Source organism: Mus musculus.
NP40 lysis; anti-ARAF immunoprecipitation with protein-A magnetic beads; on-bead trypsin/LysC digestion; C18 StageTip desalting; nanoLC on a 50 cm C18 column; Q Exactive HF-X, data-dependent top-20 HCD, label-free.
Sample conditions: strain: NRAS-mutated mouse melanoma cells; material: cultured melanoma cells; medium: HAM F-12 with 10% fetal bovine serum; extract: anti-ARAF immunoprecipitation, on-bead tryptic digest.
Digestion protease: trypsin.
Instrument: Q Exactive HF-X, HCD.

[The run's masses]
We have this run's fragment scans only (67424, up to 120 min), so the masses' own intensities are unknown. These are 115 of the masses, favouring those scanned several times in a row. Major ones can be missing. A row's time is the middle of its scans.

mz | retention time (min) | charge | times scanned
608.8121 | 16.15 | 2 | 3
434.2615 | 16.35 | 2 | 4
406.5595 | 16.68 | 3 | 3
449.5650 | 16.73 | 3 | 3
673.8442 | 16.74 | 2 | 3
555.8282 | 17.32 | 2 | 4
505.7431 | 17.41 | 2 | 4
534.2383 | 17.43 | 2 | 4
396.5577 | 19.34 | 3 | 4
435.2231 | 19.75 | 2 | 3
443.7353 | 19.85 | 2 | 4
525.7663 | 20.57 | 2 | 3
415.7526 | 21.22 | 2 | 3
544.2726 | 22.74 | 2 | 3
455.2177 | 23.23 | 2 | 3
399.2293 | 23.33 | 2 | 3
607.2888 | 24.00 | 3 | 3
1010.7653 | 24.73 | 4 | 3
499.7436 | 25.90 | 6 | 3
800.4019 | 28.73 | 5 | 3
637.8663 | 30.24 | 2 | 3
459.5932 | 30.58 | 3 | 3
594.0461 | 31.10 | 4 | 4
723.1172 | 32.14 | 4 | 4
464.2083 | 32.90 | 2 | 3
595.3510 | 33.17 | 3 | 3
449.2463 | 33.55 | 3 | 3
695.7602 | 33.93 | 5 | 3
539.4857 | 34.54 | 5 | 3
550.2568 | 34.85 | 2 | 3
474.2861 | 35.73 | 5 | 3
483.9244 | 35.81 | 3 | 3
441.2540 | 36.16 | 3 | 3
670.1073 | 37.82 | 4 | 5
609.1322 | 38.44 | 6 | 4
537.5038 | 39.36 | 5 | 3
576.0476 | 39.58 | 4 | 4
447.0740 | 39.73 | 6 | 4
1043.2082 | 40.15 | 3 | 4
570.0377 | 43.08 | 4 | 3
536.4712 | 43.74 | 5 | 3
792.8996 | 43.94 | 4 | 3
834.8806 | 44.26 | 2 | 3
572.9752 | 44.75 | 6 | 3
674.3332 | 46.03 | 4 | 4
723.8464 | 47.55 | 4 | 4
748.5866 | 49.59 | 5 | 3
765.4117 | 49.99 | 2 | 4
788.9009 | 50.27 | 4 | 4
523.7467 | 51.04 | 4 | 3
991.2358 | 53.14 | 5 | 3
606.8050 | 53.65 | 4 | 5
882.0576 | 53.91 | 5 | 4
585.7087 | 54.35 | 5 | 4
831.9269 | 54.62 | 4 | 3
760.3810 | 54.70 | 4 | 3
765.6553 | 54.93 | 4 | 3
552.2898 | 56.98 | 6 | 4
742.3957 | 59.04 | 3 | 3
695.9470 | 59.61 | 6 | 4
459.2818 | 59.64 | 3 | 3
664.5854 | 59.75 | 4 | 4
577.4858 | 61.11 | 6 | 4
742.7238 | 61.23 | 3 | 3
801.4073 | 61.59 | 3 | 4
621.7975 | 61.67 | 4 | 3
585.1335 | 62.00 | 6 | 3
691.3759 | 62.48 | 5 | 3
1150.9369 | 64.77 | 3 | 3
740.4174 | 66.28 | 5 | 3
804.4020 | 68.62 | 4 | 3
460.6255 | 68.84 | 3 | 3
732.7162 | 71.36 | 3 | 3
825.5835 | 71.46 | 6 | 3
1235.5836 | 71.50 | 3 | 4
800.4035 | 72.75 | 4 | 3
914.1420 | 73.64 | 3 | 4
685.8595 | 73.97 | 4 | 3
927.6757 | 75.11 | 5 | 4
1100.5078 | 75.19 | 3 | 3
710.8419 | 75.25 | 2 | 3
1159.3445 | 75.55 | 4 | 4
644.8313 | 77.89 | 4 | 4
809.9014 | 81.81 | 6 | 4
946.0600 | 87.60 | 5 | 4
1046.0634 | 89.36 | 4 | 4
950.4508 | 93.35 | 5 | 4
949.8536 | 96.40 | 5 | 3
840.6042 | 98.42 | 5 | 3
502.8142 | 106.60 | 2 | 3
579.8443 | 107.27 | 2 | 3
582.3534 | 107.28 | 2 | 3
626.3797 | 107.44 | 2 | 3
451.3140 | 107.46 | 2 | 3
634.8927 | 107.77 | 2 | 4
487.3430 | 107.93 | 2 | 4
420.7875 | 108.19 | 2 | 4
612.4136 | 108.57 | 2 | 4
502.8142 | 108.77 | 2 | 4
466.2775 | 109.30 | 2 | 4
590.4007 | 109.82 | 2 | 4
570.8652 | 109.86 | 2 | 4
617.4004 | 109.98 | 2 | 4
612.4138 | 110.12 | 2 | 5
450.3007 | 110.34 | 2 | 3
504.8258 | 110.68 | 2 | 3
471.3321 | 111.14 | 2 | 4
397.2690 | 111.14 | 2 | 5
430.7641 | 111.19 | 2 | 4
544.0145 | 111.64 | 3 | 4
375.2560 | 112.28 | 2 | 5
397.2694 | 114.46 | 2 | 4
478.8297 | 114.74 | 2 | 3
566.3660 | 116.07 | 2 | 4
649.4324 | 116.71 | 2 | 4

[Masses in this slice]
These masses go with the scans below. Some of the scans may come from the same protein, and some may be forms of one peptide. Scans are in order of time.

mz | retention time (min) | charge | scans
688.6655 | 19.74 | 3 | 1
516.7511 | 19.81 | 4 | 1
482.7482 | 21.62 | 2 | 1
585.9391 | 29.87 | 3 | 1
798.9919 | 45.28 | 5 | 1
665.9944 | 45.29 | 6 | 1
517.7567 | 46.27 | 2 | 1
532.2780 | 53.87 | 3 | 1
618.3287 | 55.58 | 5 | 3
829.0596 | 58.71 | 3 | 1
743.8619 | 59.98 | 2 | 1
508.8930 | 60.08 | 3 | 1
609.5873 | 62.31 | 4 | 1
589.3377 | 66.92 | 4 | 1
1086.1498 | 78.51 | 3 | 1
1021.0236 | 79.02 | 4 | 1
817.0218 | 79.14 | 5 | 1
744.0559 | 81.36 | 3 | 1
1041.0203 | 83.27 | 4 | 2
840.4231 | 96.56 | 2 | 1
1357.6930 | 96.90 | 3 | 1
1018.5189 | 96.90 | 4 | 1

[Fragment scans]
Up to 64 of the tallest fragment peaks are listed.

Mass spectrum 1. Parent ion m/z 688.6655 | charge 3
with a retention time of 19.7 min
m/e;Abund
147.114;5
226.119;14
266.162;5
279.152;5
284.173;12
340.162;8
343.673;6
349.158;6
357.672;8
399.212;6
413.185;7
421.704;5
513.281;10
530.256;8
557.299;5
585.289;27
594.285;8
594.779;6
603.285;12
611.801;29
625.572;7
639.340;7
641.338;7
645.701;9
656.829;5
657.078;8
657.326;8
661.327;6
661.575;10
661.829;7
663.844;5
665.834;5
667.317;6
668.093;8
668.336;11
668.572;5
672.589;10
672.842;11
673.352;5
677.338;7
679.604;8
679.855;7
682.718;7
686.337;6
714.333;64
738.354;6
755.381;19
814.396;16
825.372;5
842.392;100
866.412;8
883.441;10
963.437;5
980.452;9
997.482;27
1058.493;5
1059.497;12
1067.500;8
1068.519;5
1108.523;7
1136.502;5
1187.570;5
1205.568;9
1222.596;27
Fragment ions: {"y1 +K": 147.114, "y2 +H": 284.173, "y4 +TQ": 513.281, "y5 +Q": 641.338, "y6 +N": 755.381, "y7 +Q": 883.441, "y8 +N": 997.482, "y10 +PQ": 1222.596, "y10 2+": 611.801, "b4": 399.212, "b5 +W": 585.289, "b6 +E": 714.333, "b6 2+": 357.672, "b7 +Q": 842.392, "b7 2+": 421.704, "b9 +PQ": 1067.500, "y2-H2O": 266.162, "y6-NH3": 738.354, "y7-NH3": 866.412, "y8-NH3": 980.452, "y9-NH3": 1108.523, "y10-NH3": 1205.568, "y10-NH3 2+": 603.285, "y11-NH3 2+": 667.317, "b6-NH3 2+": 349.158, "b7-NH3": 825.372, "b7-NH3 2+": 413.185, "a5": 557.299, "a6": 686.337, "a7": 814.396, "QP internal": 226.119, "PQN internal": 340.162}
Candidates: {"ARGNWEQPQNQNQTQHK": "very strong"}
Protein: Ubiquitin-associated protein 2-like (Ubap2l, Q80X50)

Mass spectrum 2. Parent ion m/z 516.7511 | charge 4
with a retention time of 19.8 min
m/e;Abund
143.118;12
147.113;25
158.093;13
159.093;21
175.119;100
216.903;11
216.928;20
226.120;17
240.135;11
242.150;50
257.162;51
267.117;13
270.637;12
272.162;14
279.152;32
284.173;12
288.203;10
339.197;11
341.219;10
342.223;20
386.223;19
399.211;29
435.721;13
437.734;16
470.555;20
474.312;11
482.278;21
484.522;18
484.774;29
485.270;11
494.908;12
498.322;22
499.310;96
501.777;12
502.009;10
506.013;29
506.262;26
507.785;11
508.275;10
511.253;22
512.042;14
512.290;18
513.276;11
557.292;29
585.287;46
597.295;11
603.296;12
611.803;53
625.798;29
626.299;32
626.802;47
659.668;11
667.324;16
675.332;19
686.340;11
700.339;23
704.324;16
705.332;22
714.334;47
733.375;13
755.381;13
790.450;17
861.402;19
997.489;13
The same neutral mass as scan 1, in a different charge state and at about the same time. The peaks in common include scan 1's b5, b6, y1, y2, y4, y6, y8 and y10 2+.
Fragment ions: {"y1 +K": 147.113, "y2 +H": 284.173, "y4 +TQ": 513.276, "y6 +NQ": 755.381, "y8 +NQ": 997.489, "y10 2+ +PQ": 611.803, "b4": 399.211, "b5 +W": 585.287, "b6 +E": 714.334, "y10-NH3 2+": 603.296, "y11-NH3 2+": 667.324, "a5": 557.292, "a6": 686.340, "W immonium": 159.093}
Candidates: {"ARGNWEQPQNQNQTQHK": "very strong"}
Protein: Ubiquitin-associated protein 2-like (Ubap2l, Q80X50)

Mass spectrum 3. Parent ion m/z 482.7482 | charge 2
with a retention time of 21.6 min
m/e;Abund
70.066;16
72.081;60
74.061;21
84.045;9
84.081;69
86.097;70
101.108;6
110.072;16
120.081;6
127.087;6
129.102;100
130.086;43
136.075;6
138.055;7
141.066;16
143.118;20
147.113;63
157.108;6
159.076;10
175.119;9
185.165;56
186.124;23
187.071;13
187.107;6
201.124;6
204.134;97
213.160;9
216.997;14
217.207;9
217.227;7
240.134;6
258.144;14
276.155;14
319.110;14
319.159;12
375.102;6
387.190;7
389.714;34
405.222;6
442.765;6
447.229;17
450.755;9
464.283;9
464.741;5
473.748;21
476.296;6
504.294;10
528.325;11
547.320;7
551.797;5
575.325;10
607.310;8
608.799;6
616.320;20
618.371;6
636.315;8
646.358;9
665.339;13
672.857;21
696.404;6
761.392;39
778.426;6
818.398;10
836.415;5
Fragment ions: {"y1 +K": 147.113, "y2 +G": 204.134, "y6": 665.339, "y7 +L": 778.426, "y7 2+": 389.714, "y8 2+ +D": 447.229, "b2 +AD": 187.071, "b4 +LS": 387.190, "y1-H2O": 129.102, "y1-NH3": 130.086, "y2-H2O": 186.124, "y2-NH3": 187.107, "y7-NH3": 761.392, "a2": 159.076, "K-NH3 immonium": 84.081, "L/I immonium": 86.097, "K immonium": 101.108}
Candidates: {"ADLSRMSGK": "very strong"}
Protein: Serpin H1 (Serpinh1, P19324)

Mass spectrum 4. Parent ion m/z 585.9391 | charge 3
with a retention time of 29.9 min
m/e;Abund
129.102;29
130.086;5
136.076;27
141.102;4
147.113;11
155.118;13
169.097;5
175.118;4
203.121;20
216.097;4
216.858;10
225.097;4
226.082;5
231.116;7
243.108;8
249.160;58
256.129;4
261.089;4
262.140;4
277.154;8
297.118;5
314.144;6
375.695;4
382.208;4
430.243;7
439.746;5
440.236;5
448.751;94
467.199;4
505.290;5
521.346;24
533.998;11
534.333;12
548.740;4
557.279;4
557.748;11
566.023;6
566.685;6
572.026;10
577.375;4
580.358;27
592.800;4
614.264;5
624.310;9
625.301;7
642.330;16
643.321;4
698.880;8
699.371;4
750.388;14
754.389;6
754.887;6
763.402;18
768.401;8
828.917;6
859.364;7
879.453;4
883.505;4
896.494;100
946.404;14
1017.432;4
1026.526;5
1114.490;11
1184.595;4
Fragment ions: {"y4": 467.199, "y5 +F": 614.264, "y8 +GST": 859.364, "y9 +S": 946.404, "y10 +A": 1017.432, "y11 +P": 1114.490, "y11 2+": 557.748, "b2 +QN": 243.108, "b3 +A": 314.144, "b6 +ISQ": 642.330, "y11-H2O 2+": 548.740, "b2-H2O": 225.097, "b2-NH3": 226.082, "b3-NH3": 297.118, "b6-H2O": 624.310, "b6-NH3": 625.301}
Candidates: {"QNAISQPASGSTFSHHS": "very strong"}
Protein: Ubiquitin-associated protein 2-like (Ubap2l, Q80X50)

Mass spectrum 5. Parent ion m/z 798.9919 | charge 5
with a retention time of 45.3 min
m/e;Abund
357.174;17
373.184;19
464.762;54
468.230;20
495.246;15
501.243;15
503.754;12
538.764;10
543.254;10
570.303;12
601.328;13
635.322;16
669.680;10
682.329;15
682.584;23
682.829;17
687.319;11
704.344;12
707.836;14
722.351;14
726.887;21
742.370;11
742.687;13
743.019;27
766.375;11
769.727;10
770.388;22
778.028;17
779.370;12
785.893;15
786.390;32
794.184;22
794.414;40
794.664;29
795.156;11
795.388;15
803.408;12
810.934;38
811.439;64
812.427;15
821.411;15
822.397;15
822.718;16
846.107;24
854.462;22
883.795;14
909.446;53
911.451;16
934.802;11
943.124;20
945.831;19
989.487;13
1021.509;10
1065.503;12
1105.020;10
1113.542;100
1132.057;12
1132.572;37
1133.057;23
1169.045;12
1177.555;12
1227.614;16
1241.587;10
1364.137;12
Fragment ions: {"y5": 601.328, "y12 2+": 742.370, "y16 2+": 911.451, "y18 2+ +GY": 1021.509, "y20 2+ +PS": 1113.542, "y20 3+": 742.687, "y21 2+ +Q": 1177.555, "y22 2+ +Q": 1241.587, "y24 3+ +PF": 909.446, "y25 3+ +T": 943.124, "b6": 635.322, "b7 +S": 722.351, "b8 +V": 821.411, "b9 2+ +N": 468.230, "b10 2+ +A": 503.754, "y21-NH3 2+": 1169.045, "b7-H2O": 704.344, "b8-H2O": 803.408, "b10-NH3": 989.487, "b10-NH3 2+": 495.246, "b11-NH3 2+": 538.764, "b22-H2O 2+": 1105.020, "parent-H2O 5+": 795.388, "SATP internal": 357.174, "PFQ internal": 373.184, "PFQQ internal": 501.243, "y20 3+ M+1": 743.019}
Candidates: {"QHGVNVSVNASATPFQQPSGYGSHGYNTGRKYPPPYK": "strong"}
Protein: a variant or close relative of Ubiquitin-associated protein 2-like (Ubap2l, Q80X50)

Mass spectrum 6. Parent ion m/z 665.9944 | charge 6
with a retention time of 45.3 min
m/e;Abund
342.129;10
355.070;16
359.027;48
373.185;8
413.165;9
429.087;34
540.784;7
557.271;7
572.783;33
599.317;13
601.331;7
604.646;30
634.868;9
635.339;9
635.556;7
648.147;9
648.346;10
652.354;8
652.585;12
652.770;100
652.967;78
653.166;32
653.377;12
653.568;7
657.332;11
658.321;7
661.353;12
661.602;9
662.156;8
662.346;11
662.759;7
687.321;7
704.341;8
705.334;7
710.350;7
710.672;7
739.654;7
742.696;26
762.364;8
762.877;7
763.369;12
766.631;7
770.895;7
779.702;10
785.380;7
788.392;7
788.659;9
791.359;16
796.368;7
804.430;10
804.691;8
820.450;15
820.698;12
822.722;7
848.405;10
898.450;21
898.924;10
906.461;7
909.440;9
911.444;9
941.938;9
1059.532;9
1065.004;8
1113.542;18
The same neutral mass as scan 5, in a different charge state and at about the same time. Recurring here: that scan's y5, y16 2+, y20 2+, y20 3+ and y24 3+.
Fragment ions: {"y5": 601.331, "y13 2+": 770.895, "y16 2+ +GSH": 911.444, "y19 2+ +SGY": 1065.004, "y19 3+": 710.350, "y20 2+ +P": 1113.542, "y20 3+": 742.696, "y21 3+ +Q": 785.380, "y24 3+ +PFQ": 909.440, "y11-NH3 2+": 652.354, "b7-H2O": 704.341, "b7-NH3": 705.334}
Candidates: {"QHGVNVSVNASATPFQQPSGYGSHGYNTGRKYPPPYK": "weak"}
Protein: a variant or close relative of Ubiquitin-associated protein 2-like (Ubap2l, Q80X50), if the peptide is right

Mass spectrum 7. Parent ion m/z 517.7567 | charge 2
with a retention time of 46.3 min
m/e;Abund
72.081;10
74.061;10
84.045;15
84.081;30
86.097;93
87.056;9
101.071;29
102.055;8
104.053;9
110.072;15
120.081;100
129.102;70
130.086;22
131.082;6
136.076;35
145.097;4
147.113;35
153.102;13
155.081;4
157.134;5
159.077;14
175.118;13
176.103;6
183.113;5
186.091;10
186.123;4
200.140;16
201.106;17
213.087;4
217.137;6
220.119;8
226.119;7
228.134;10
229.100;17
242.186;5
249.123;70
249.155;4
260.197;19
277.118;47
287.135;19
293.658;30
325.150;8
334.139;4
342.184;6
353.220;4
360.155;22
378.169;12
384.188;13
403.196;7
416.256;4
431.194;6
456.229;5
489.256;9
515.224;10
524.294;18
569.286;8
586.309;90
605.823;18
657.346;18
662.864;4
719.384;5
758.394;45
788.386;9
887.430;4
Fragment ions: {"y1 +R": 175.118, "y4 +GAW": 489.256, "y5 +P": 586.309, "y5 2+": 293.658, "y6 +A": 657.346, "y7 +T": 758.394, "y8 +E": 887.430, "b2 +FE": 277.118, "b3 +T": 378.169, "y5-NH3": 569.286, "b3-H2O": 360.155, "b4-H2O": 431.194, "a2": 249.123, "PG internal": 155.081, "APG internal": 226.119, "T immonium": 74.061, "E-H2O immonium": 84.045, "E immonium": 102.055, "F immonium": 120.081}
Candidates: {"FETAPGAWR": "very strong"}
Protein: Ubiquitin-associated protein 2-like (Ubap2l, Q80X50)

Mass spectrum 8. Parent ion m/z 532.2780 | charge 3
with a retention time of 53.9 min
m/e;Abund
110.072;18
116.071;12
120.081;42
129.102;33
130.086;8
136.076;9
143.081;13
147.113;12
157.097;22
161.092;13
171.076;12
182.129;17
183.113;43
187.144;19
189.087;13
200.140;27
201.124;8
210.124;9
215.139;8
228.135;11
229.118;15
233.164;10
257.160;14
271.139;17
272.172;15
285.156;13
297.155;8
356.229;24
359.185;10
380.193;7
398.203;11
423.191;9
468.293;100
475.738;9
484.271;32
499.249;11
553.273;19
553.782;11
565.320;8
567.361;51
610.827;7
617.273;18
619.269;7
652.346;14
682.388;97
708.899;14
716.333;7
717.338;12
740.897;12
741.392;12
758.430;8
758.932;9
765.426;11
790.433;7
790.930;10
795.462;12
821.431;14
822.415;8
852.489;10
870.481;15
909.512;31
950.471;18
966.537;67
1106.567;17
Fragment ions: {"y1 +K": 147.113, "y7": 821.431, "y8 +E": 950.471, "y8 2+": 475.738, "y10 +GV": 1106.567, "y10 2+": 553.782, "b2 +LD": 229.118, "y1-H2O": 129.102, "y1-NH3": 130.086, "a2": 201.124, "F immonium": 120.081, "Y immonium": 136.076}
Candidates: {"LDFIGVEGSNYPRK": "strong"}
Protein: Ubiquitin-associated protein 2-like (Ubap2l, Q80X50)

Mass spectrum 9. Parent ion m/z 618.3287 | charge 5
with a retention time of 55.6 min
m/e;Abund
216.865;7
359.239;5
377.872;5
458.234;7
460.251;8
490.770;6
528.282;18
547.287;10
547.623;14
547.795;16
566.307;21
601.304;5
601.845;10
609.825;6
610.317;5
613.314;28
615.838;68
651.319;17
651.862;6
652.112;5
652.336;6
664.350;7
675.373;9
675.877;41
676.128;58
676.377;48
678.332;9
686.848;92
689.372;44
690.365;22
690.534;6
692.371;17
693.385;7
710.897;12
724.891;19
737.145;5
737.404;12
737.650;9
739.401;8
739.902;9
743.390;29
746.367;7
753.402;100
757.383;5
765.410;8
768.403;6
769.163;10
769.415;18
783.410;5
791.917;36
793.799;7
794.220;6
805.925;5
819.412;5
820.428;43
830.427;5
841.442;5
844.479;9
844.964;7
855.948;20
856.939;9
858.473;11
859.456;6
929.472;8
Fragment ions: nothing assigned
Candidates: not identified

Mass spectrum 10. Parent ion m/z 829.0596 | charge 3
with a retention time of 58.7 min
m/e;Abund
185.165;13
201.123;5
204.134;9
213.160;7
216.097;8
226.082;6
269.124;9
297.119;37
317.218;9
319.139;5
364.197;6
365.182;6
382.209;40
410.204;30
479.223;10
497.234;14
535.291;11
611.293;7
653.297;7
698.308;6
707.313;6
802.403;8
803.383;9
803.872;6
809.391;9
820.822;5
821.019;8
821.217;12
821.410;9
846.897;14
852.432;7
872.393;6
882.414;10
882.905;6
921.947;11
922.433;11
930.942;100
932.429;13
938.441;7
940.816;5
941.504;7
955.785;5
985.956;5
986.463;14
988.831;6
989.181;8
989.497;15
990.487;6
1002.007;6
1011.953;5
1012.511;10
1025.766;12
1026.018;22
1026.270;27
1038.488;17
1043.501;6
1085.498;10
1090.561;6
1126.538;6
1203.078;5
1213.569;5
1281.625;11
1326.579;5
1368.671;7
Fragment ions: {"y2 +GK": 204.134, "y3 +L": 317.218, "y5 +SM": 535.291, "y8 +SMV": 852.432, "y9 +H": 989.497, "y15 2+": 803.383, "y16 2+ +S": 846.897, "y17 2+ +A": 882.414, "y18 2+ +P": 930.942, "y20 2+ +SQ": 1038.488, "b2 +[-17.0265]-QN": 226.082, "b3 +A": 297.119, "b4 +I": 410.204, "b5 +S": 497.234, "y18-NH3 2+": 922.433, "y19-H2O 2+": 985.956, "y19-NH3 2+": 986.463, "b5-H2O": 479.223, "a3": 269.124, "a4": 382.209, "IS internal": 201.123, "SQ internal": 216.097}
Candidates: {"[-17.0265]-QNAISQPASGSTFSHHSMVSMLGK": "very strong"}
Protein: Ubiquitin-associated protein 2-like (Ubap2l, Q80X50)

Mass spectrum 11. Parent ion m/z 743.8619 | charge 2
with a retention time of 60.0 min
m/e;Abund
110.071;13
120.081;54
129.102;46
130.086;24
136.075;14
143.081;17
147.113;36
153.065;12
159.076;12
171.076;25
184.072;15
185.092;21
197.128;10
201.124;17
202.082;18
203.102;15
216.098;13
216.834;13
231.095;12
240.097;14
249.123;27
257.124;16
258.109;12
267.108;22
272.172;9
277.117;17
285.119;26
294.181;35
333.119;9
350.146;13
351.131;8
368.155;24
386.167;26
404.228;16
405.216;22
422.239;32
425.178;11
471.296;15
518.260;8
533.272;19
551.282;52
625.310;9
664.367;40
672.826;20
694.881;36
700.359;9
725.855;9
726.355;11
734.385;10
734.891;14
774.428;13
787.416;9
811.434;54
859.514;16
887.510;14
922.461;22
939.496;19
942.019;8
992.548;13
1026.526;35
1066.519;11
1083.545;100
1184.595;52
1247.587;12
Fragment ions: {"y1 +K": 147.113, "y2 +F": 294.181, "y3 +Q": 422.239, "y4 +E": 551.282, "y5 +L": 664.367, "y6 +F": 811.434, "y7 +Q": 939.496, "y8 +S": 1026.526, "y9 +G": 1083.545, "y10 +T": 1184.595, "b3 +GGS": 202.082, "y1-H2O": 129.102, "y1-NH3": 130.086, "y3-H2O": 404.228, "y3-NH3": 405.216, "y4-H2O": 533.272, "y7-NH3": 922.461, "y9-NH3": 1066.519, "b3-H2O": 184.072, "b4-H2O": 285.119, "b5-H2O": 386.167, "TG internal": 159.076, "TT-H2O internal": 185.092, "TT internal": 203.102, "SQ internal": 216.098, "EQ-H2O internal": 240.097, "EQ internal": 258.109, "QFLE internal": 518.260, "F immonium": 120.081}
Candidates: {"GGSTTGSQFLEQFK": "very strong"}
Protein: Ubiquitin-associated protein 2-like (Ubap2l, Q80X50)

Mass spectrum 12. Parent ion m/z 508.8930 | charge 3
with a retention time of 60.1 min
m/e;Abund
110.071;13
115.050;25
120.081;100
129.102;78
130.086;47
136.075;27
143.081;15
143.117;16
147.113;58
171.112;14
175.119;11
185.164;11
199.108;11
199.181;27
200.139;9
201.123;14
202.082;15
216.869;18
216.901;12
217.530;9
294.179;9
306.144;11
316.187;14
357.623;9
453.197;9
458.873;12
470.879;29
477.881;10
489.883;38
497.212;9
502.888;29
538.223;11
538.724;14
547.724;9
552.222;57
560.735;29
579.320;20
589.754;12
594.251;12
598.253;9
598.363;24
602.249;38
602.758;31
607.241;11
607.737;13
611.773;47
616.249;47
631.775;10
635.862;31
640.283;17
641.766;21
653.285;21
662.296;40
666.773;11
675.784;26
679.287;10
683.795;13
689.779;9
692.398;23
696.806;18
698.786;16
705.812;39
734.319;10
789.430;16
Fragment ions: {"y1 +K": 147.113, "y2 +F": 294.179, "y10 2+": 611.773, "y11 2+ +T": 662.296, "y12 2+ +S": 705.812, "y12 3+": 470.879, "y13 2+ +G": 734.319, "y13 3+": 489.883, "b2 +GG": 115.050, "b3 +S": 202.082, "y1-H2O": 129.102, "y1-NH3": 130.086, "y11-H2O 2+": 653.285, "y12-H2O 2+": 696.806, "parent-H2O 3+": 502.888, "F immonium": 120.081}
Candidates: {"GGSTTGSQFLEQFK + a calcium ion in place of two protons (+37.947 Da) (site open)": "weak"}
Protein: Ubiquitin-associated protein 2-like (Ubap2l, Q80X50), if the peptide is right

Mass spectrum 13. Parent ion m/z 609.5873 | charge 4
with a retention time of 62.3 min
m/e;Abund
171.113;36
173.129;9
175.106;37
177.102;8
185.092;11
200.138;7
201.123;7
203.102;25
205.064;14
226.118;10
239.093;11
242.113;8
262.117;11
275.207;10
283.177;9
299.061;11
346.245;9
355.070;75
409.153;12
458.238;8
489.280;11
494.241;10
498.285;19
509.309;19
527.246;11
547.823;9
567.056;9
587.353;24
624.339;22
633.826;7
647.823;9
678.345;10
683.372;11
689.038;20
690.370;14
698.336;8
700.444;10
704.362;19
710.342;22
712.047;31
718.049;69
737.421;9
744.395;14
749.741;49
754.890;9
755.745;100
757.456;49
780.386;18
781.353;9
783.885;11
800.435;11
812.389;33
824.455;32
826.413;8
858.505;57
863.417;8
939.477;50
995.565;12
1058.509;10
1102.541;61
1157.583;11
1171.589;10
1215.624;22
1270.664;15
Fragment ions: {"y5": 587.353, "y7 +GL": 757.456, "y8 +T": 858.505, "y9 +H": 995.565, "y9 2+": 498.285, "y10 2+ +V": 547.823, "y18 3+": 689.038, "y19 3+ +S": 718.049, "y20 3+ +L": 755.745, "b2 +AV": 171.113, "y9-H2O 2+": 489.280}
Candidates: {"AVLSAEKLRDEEVHTGLGELLR": "strong"}
Protein: Serpin H1 (Serpinh1, P19324)
Probably mixed in: TTGFGM[+15.9949]IYDSLDYAKK, charge 3, m/z 609.29; its peaks: b2 203.102, y2 275.207, y3 346.245, y4 509.309, y5 624.339, y6 737.421, y7 824.455, y8 939.477, y9 1102.541, y10 1215.624

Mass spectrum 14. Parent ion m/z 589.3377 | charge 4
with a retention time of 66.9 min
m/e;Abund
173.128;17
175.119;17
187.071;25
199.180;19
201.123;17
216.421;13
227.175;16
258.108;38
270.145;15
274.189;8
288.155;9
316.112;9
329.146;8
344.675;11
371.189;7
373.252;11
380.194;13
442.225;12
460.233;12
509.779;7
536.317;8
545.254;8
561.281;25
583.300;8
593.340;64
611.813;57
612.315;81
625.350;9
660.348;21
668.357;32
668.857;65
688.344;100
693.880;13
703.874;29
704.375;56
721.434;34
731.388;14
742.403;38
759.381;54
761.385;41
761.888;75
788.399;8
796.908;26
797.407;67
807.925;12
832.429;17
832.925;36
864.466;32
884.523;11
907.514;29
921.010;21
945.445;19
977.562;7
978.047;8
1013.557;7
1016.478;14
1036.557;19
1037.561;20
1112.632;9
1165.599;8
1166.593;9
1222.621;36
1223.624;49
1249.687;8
Fragment ions: {"y7": 884.523, "y8 +E": 1013.557, "y9 +V": 1112.632, "y10 +H": 1249.687, "y10 2+": 625.350, "y11 2+ +H": 693.880, "y12 2+ +P": 742.403, "y13 2+ +M": 807.925, "y14 2+ +L": 864.466, "y15 2+ +I": 921.010, "y16 2+ +I": 977.562, "b2 +LS": 201.123, "b3 +S": 288.155, "b3-H2O": 270.145, "a2": 173.128}
Candidates: {"LSSLIILMPHHVEPLERLEK": "strong"}
Protein: Serpin H1 (Serpinh1, P19324)
Probably mixed in: RMATEVAADALGEEWKGYVVR, charge 4, m/z 588.55; its peaks: y1 175.119, y2 274.189, b4 460.233, y4 536.317, y5 593.340, b6 688.344, y6 721.434, b7 759.381, y7 907.514, b9 945.445, b10 1016.478, y8 1036.557, y9 1165.599, y10 1222.621

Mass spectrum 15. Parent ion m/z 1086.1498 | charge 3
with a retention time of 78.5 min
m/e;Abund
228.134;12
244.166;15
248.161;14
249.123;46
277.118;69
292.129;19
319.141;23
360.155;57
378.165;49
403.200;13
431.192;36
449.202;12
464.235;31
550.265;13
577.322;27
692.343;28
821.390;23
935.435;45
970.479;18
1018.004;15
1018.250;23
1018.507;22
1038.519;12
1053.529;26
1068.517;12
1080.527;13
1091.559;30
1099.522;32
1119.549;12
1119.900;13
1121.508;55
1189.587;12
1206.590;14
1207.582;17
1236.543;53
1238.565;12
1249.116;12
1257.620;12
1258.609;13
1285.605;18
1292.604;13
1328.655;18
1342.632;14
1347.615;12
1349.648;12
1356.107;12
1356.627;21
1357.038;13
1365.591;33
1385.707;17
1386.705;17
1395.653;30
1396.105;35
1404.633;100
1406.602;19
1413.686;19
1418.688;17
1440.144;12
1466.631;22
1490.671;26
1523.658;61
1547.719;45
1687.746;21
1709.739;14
Relative to scan 7, the neutral mass is about 2221.93 Da heavier. Shared peaks include scan 7's b2 and b3. Moved by the same mass, divided by the ion's charge: that scan's y5 2+ to 1404.633 (y24 2+ here).
Fragment ions: {"y2 +TK": 248.161, "y4 +SE": 464.235, "y5 +L": 577.322, "y6 +D": 692.343, "y7 +E": 821.390, "y8 +N": 935.435, "y9 +W": 1121.508, "y10 +D": 1236.543, "y11 +E": 1365.591, "y12 +T": 1466.631, "y13 +G": 1523.658, "y14 +W": 1709.739, "y23 2+": 1356.107, "y24 2+ +P": 1404.633, "y25 2+ +A": 1440.144, "y26 2+ +T": 1490.671, "b2 +FE": 277.118, "b3 +T": 378.165, "b4 +A": 449.202, "b13": 1418.688, "b14 +E": 1547.719, "y24-NH3 2+": 1396.105, "b3-H2O": 360.155, "b4-H2O": 431.192, "b10-H2O": 1099.522, "b10-H2O 2+": 550.265, "a2": 249.123}
Candidates: {"FETAPGAWRTATEEWGTEDWNEDLSETK": "very strong"}
Protein: Ubiquitin-associated protein 2-like (Ubap2l, Q80X50)

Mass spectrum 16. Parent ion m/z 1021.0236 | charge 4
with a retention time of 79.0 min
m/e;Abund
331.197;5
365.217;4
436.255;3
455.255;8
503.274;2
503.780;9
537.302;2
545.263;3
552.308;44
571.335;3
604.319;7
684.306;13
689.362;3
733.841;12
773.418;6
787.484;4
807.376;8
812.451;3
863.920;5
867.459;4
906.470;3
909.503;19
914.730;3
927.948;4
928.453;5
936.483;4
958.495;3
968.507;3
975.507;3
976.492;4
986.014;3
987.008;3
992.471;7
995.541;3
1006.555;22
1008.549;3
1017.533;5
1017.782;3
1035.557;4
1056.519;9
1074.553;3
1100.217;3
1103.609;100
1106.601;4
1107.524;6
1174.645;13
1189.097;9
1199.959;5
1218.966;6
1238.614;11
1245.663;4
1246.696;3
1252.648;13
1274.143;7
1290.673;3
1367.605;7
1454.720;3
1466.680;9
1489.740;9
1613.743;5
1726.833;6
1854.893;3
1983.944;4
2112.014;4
Fragment ions: {"y3 +PSK": 331.197, "y8": 812.451, "y9 +P": 909.503, "y9 2+": 455.255, "y10 +P": 1006.555, "y10 2+": 503.780, "y11 +P": 1103.609, "y11 2+": 552.308, "y12 +A": 1174.645, "b4": 503.274, "b5 +T": 604.319, "b9": 976.492, "b10 +M": 1107.524, "b12 +ME": 1367.605, "b12 2+": 684.306, "b13 +V": 1466.680, "b13 2+": 733.841, "b14 +F": 1613.743, "b14 2+": 807.376, "b15 +L": 1726.833, "b15 2+": 863.920, "b16 +Q": 1854.893, "b16 2+": 927.948, "b17 +E": 1983.944, "b17 2+": 992.471, "b18 +K": 2112.014, "b18 2+": 1056.519, "b21 2+ +PPA": 1189.097, "b22 2+ +V": 1238.614, "b23 2+ +A": 1274.143, "b28 2+": 1489.740, "b10-H2O 2+": 545.263, "PPAV internal": 365.217, "PPAVA internal": 436.255, "PPAVAT internal": 537.302, "b16 2+ M+1": 928.453}
Candidates: {"RQAFTPSSTMMEVFLQEKPPAVATSTAAPPPPSSPLPSK": "very strong"}
Protein: Ubiquitin-associated protein 2-like (Ubap2l, Q80X50)

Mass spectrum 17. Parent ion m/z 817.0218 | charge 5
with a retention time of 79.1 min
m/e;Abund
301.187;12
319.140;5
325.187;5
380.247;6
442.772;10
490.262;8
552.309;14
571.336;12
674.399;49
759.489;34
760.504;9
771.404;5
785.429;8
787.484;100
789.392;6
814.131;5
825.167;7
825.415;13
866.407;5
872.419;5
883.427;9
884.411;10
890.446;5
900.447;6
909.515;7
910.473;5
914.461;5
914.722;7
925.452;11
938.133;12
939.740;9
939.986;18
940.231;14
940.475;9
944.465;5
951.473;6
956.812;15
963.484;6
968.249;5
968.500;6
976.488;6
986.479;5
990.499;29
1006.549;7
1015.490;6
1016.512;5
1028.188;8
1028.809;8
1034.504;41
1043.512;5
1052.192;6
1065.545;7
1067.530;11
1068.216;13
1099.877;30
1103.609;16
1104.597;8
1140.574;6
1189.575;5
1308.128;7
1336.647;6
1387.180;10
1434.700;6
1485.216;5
The same neutral mass as scan 16, in a different charge state and at about the same time. Shared peaks include scan 16's b9, y9, y10, y11 and y11 2+.
Fragment ions: {"y9": 909.515, "y10 +P": 1006.549, "y11 +P": 1103.609, "y11 2+": 552.309, "b9": 976.488}
Candidates: {"RQAFTPSSTMMEVFLQEKPPAVATSTAAPPPPSSPLPSK": "weak"}
Protein: Ubiquitin-associated protein 2-like (Ubap2l, Q80X50), if the peptide is right

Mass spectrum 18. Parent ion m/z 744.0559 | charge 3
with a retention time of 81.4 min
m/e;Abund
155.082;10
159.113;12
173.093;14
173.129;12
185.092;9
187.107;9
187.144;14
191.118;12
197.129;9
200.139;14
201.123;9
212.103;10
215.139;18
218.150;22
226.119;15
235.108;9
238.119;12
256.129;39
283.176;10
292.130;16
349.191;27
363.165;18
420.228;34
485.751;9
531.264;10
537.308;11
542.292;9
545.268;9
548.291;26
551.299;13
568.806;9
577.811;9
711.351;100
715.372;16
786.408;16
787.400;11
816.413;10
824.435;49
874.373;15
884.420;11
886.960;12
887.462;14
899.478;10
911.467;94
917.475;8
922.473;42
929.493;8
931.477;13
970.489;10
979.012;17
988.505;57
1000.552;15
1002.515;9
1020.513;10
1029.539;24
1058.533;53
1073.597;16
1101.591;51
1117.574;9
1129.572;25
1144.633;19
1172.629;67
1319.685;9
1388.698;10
Fragment ions: {"y2 +AK": 218.150, "y3 +M": 349.191, "y4 +A": 420.228, "y5 +Q": 548.291, "y6 +Y": 711.351, "y7 +L": 824.435, "y8 +S": 911.467, "y9 +F": 1058.533, "y10 +A": 1129.572, "y16 2+": 886.960, "y17 2+ +A": 922.473, "y18 2+ +L": 979.012, "y19 2+ +T": 1029.539, "b2 +AT": 173.093, "b9": 931.477, "b10 +G": 988.505, "b11 +L": 1101.591, "b11 2+": 551.299, "b12 +A": 1172.629, "y2-H2O": 200.139, "y2-NH3": 201.123, "y5-NH3": 531.264, "b2-H2O": 155.082, "b3-H2O": 256.129, "b10-H2O": 970.489, "b10-H2O 2+": 485.751, "b11-H2O 2+": 542.292, "b12-H2O 2+": 577.811, "a11": 1073.597, "a12": 1144.633, "TL-CO internal": 187.144, "TL-H2O internal": 197.129, "TL internal": 215.139, "FS internal": 235.108, "YQ internal": 292.130, "YQA internal": 363.165, "y16 2+ M+1": 887.462}
Candidates: {"ATTLAERSTGLAFSLYQAMAK": "very strong"}
Protein: Serpin H1 (Serpinh1, P19324)

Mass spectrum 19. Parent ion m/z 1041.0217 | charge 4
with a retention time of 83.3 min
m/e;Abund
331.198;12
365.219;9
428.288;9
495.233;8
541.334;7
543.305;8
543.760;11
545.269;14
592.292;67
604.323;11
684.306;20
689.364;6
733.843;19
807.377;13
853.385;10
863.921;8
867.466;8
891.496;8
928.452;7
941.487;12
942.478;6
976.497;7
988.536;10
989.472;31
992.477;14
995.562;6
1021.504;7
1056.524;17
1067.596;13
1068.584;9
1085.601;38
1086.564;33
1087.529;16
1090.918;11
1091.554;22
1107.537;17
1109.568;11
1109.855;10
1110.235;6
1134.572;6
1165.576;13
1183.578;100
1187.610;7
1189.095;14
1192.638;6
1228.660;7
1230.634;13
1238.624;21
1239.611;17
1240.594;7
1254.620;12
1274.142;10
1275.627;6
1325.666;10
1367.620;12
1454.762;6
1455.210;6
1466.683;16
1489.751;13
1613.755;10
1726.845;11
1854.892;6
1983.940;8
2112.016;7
Relative to scan 16, the neutral mass is about 79.99 Da heavier. Recurring here: that scan's b17 2+, b18, b18 2+, b21 2+, b22 2+, b23 2+, b28 2+ and y3. Moved by the same mass, divided by the ion's charge: that scan's y11 to 1183.578, y11 2+ to 592.292, y12 to 1254.620.
Fragment ions: {"y3 +PSK": 331.198, "y5 +PL": 541.334, "y9": 989.472, "y9 2+": 495.233, "y10 2+ +P": 543.760, "y11 +P": 1183.578, "y11 2+": 592.292, "y12 +A": 1254.620, "y13 +A": 1325.666, "y19 2+": 928.452, "b5": 604.323, "b9": 976.497, "b10 +M": 1107.537, "b12 +ME": 1367.620, "b12 2+": 684.306, "b13 +V": 1466.683, "b13 2+": 733.843, "b14 +F": 1613.755, "b14 2+": 807.377, "b15 +L": 1726.845, "b15 2+": 863.921, "b16 +Q": 1854.892, "b17 +E": 1983.940, "b17 2+": 992.477, "b18 +K": 2112.016, "b18 2+": 1056.524, "b21 2+ +PPA": 1189.095, "b22 2+ +V": 1238.624, "b23 2+ +A": 1274.142, "b28 2+": 1489.751, "y9-H3PO4": 891.496, "y10-H3PO4": 988.536, "y11-H3PO4": 1085.601, "y11-H2O": 1165.576, "y11-H3PO4 2+": 543.305, "b10-H2O 2+": 545.269, "PPAV internal": 365.219}
Candidates: {"RQAFTPSSTMMEVFLQEKPPAVATSTAAPPPPSS[+79.9663]PLPSK": "moderate", "RQAFTPSSTMMEVFLQEKPPAVATSTAAPPPPS[+79.9663]SPLPSK": "very weak"}
Positional isomers that this scan does not fully resolve.
Protein: Ubiquitin-associated protein 2-like (Ubap2l, Q80X50)

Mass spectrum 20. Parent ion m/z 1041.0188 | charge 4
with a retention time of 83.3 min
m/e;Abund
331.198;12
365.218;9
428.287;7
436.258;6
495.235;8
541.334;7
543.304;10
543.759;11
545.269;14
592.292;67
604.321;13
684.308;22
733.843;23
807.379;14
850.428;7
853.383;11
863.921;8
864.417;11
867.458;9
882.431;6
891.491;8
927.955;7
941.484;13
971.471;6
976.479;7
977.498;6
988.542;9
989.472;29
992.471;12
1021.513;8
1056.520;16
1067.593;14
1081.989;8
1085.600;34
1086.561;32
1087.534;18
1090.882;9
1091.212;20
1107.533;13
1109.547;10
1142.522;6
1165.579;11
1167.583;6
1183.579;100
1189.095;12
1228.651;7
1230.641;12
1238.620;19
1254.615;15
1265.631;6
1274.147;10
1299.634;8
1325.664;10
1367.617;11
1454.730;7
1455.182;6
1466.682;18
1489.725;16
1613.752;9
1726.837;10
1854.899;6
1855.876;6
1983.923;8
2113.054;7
Against scan 16, this peptide measures about 79.98 Da heavier. The peaks in common include scan 16's b17, b17 2+, b18 2+, b21 2+, b22 2+, b23 2+, b28 2+ and y3. Shifted by that mass, divided by the ion's charge: scan 16's y9 to 989.472, y9 2+ to 495.235, y10 2+ to 543.759, y11 to 1183.579, y11 2+ to 592.292.
Fragment ions: {"y3 +PSK": 331.198, "y5 +PL": 541.334, "y9": 989.472, "y9 2+": 495.235, "y10 2+ +P": 543.759, "y11 +P": 1183.579, "y11 2+": 592.292, "y12 +A": 1254.615, "y13 +A": 1325.664, "b5": 604.321, "b9": 976.479, "b10 +M": 1107.533, "b12 +ME": 1367.617, "b12 2+": 684.308, "b13 +V": 1466.682, "b13 2+": 733.843, "b14 +F": 1613.752, "b14 2+": 807.379, "b15 +L": 1726.837, "b15 2+": 863.921, "b16 +Q": 1854.899, "b16 2+": 927.955, "b17 +E": 1983.923, "b17 2+": 992.471, "b18 2+ +K": 1056.520, "b21 2+ +PPA": 1189.095, "b22 2+ +V": 1238.620, "b23 2+ +A": 1274.147, "b28 2+": 1489.725, "y9-H3PO4": 891.491, "y9-H2O": 971.471, "y10-H3PO4": 988.542, "y11-H3PO4": 1085.600, "y11-H2O": 1165.579, "y11-H3PO4 2+": 543.304, "b10-H2O 2+": 545.269, "b23-NH3 2+": 1265.631, "PPAV internal": 365.218, "PPAVA internal": 436.258, "b15 2+ M+1": 864.417}
Candidates: {"RQAFTPSSTMMEVFLQEKPPAVATSTAAPPPPSS[+79.9663]PLPSK": "moderate", "RQAFTPSSTMMEVFLQEKPPAVATSTAAPPPPS[+79.9663]SPLPSK": "very weak"}
Positional isomers that this scan does not fully resolve.
Protein: Ubiquitin-associated protein 2-like (Ubap2l, Q80X50)

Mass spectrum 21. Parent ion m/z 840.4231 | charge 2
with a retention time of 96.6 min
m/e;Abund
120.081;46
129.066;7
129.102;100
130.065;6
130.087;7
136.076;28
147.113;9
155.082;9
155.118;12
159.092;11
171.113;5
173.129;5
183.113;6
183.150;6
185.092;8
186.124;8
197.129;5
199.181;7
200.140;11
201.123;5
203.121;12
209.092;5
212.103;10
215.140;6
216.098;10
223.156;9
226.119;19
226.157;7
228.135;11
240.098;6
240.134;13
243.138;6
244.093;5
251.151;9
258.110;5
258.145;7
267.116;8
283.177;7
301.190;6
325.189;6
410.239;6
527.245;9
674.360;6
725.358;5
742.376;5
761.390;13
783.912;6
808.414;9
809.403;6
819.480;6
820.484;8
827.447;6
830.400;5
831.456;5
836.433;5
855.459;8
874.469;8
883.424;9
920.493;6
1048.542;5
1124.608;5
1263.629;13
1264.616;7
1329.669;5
Fragment ions: nothing assigned
Candidates: no confident match

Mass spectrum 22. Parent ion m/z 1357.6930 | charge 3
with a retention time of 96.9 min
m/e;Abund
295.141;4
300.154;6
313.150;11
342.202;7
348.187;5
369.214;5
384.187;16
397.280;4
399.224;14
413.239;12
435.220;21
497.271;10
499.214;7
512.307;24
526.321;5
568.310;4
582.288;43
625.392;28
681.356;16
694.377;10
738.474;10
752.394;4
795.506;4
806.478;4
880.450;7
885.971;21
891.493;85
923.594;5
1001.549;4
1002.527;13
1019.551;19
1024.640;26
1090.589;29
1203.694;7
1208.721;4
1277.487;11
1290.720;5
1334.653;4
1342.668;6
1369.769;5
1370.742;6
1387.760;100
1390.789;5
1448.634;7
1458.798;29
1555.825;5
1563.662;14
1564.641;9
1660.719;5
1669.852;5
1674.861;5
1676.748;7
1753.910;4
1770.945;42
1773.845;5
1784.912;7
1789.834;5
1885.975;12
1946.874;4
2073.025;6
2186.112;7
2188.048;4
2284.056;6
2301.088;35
Fragment ions: {"y3 +NSK": 348.187, "y4 +S": 435.220, "y5 +F": 582.288, "y6 +V": 681.356, "y8 +PL": 891.493, "y9 +Q": 1019.551, "y10 +A": 1090.589, "y12 +SL": 1290.720, "y13 +P": 1387.760, "y13 2+": 694.377, "y14 +A": 1458.798, "y17 +PSQ": 1770.945, "y17 2+": 885.971, "y18 +D": 1885.975, "b3 +IDL": 342.202, "b4 +A": 413.239, "b5 +V": 512.307, "b6 +L": 625.392, "b7 +L": 738.474, "b8 +G": 795.506, "b9 +K": 923.594, "b10 +T": 1024.640, "b12 +PS": 1208.721, "b15 +SME": 1555.825, "b17 +ND": 1784.912, "b20 +SSN": 2073.025, "b21 +L": 2186.112, "b26 2+": 1342.668, "y9-H2O": 1001.549, "y9-NH3": 1002.527, "y13-NH3": 1370.742, "y17-NH3": 1753.910, "PSQ-H2O internal": 295.141, "DLA internal": 300.154, "PSQ internal": 313.150, "APSL internal": 369.214, "PSQA internal": 384.187, "LAVL internal": 397.280, "DLAV internal": 399.224, "PSLAQ internal": 497.271}
Candidates: {"IDLAVLLGKTPSSMENDSSNLDPSQAPSLAQPLVFSNSK": "very strong"}
Protein: Ubiquitin-associated protein 2-like (Ubap2l, Q80X50)

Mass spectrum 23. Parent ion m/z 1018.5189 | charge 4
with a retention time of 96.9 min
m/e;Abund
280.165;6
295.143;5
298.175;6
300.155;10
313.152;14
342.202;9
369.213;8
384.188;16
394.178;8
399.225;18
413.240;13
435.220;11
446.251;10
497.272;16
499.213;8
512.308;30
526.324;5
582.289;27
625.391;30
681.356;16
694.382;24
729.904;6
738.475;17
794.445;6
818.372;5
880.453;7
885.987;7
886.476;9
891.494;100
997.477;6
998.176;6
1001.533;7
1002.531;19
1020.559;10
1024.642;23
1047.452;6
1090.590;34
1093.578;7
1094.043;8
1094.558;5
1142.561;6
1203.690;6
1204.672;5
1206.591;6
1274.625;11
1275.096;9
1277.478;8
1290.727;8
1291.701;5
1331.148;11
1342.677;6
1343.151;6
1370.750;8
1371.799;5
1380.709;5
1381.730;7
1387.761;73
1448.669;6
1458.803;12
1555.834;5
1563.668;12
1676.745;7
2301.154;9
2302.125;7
Same neutral mass as scan 22, at another charge and at about the same time. Recurring here: scan 22's y4, y5, y6, y8, y10, y13, y13 2+ and y14.
Fragment ions: {"y4": 435.220, "y5 +F": 582.289, "y6 +V": 681.356, "y7 +L": 794.445, "y8 +P": 891.494, "y8 2+": 446.251, "y10 +AQ": 1090.590, "y13 +PSL": 1387.761, "y13 2+": 694.382, "y14 +A": 1458.803, "y14 2+": 729.904, "b3 +IDL": 342.202, "b4 +A": 413.240, "b5 +V": 512.308, "b6 +L": 625.391, "b7 +L": 738.475, "b10 +GKT": 1024.642, "b15": 1555.834, "y9-H2O": 1001.533, "y9-NH3": 1002.531, "b22-NH3 2+": 1142.561, "PSL-H2O internal": 280.165, "PSQ-H2O internal": 295.143, "PSL internal": 298.175, "DLA internal": 300.155, "PSQ internal": 313.152, "APSL internal": 369.213, "PSQA internal": 384.188, "DLAV internal": 399.225, "PSLAQ internal": 497.272}
Candidates: {"IDLAVLLGKTPSSMENDSSNLDPSQAPSLAQPLVFSNSK": "strong"}
Protein: Ubiquitin-associated protein 2-like (Ubap2l, Q80X50)

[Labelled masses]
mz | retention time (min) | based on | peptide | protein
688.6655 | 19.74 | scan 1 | ARGNWEQPQNQNQTQHK | Ubap2l
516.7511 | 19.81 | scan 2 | ARGNWEQPQNQNQTQHK | Ubap2l
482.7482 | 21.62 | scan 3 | ADLSRMSGK | Serpinh1
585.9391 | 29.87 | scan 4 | QNAISQPASGSTFSHHS | Ubap2l
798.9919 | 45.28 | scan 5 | QHGVNVSVNASATPFQQPSGYGSHGYNTGRKYPPPYK | a variant or close relative of Ubap2l
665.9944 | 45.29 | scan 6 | QHGVNVSVNASATPFQQPSGYGSHGYNTGRKYPPPYK (uncertain) | a variant or close relative of Ubap2l, if the peptide is right
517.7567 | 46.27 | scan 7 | FETAPGAWR | Ubap2l
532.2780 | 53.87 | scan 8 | LDFIGVEGSNYPRK | Ubap2l
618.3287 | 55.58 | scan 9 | unassigned | -
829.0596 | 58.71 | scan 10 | [-17.0265]-QNAISQPASGSTFSHHSMVSMLGK | Ubap2l
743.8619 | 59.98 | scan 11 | GGSTTGSQFLEQFK | Ubap2l
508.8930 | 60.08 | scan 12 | GGSTTGSQFLEQFK, carrying a calcium ion in place of two protons (+37.947 Da) at an undetermined site (only a guess) | Ubap2l, if the peptide is right
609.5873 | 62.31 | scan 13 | AVLSAEKLRDEEVHTGLGELLR | Serpinh1
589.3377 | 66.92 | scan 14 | LSSLIILMPHHVEPLERLEK | Serpinh1
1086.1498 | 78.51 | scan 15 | FETAPGAWRTATEEWGTEDWNEDLSETK | Ubap2l
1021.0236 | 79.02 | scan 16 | RQAFTPSSTMMEVFLQEKPPAVATSTAAPPPPSSPLPSK | Ubap2l
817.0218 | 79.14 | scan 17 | RQAFTPSSTMMEVFLQEKPPAVATSTAAPPPPSSPLPSK (uncertain) | Ubap2l, if the peptide is right
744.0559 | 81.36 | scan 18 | ATTLAERSTGLAFSLYQAMAK | Serpinh1
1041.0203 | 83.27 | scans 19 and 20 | RQAFTPSSTMMEVFLQEKPPAVATSTAAPPPPSS[+79.9663]PLPSK (site uncertain) | Ubap2l
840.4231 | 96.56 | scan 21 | unassigned | -
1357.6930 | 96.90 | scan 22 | IDLAVLLGKTPSSMENDSSNLDPSQAPSLAQPLVFSNSK | Ubap2l
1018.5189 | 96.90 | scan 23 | IDLAVLLGKTPSSMENDSSNLDPSQAPSLAQPLVFSNSK | Ubap2l

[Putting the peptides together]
- Scans 1, 2, 4, 5, 7, 8, 10, 11, 15, 16, 19, 20, 22 and 23: 10 peptides of Ubiquitin-associated protein 2-like (Ubap2l, Q80X50) or of its close relatives. Scans 6, 12 and 17 may belong here too.
- Scans 3, 13, 14 and 18: 4 peptides of Serpin H1 (Serpinh1, P19324). These scans cover residues 39-59, 94-115, 263-282 and 334-342 of its 417 residues.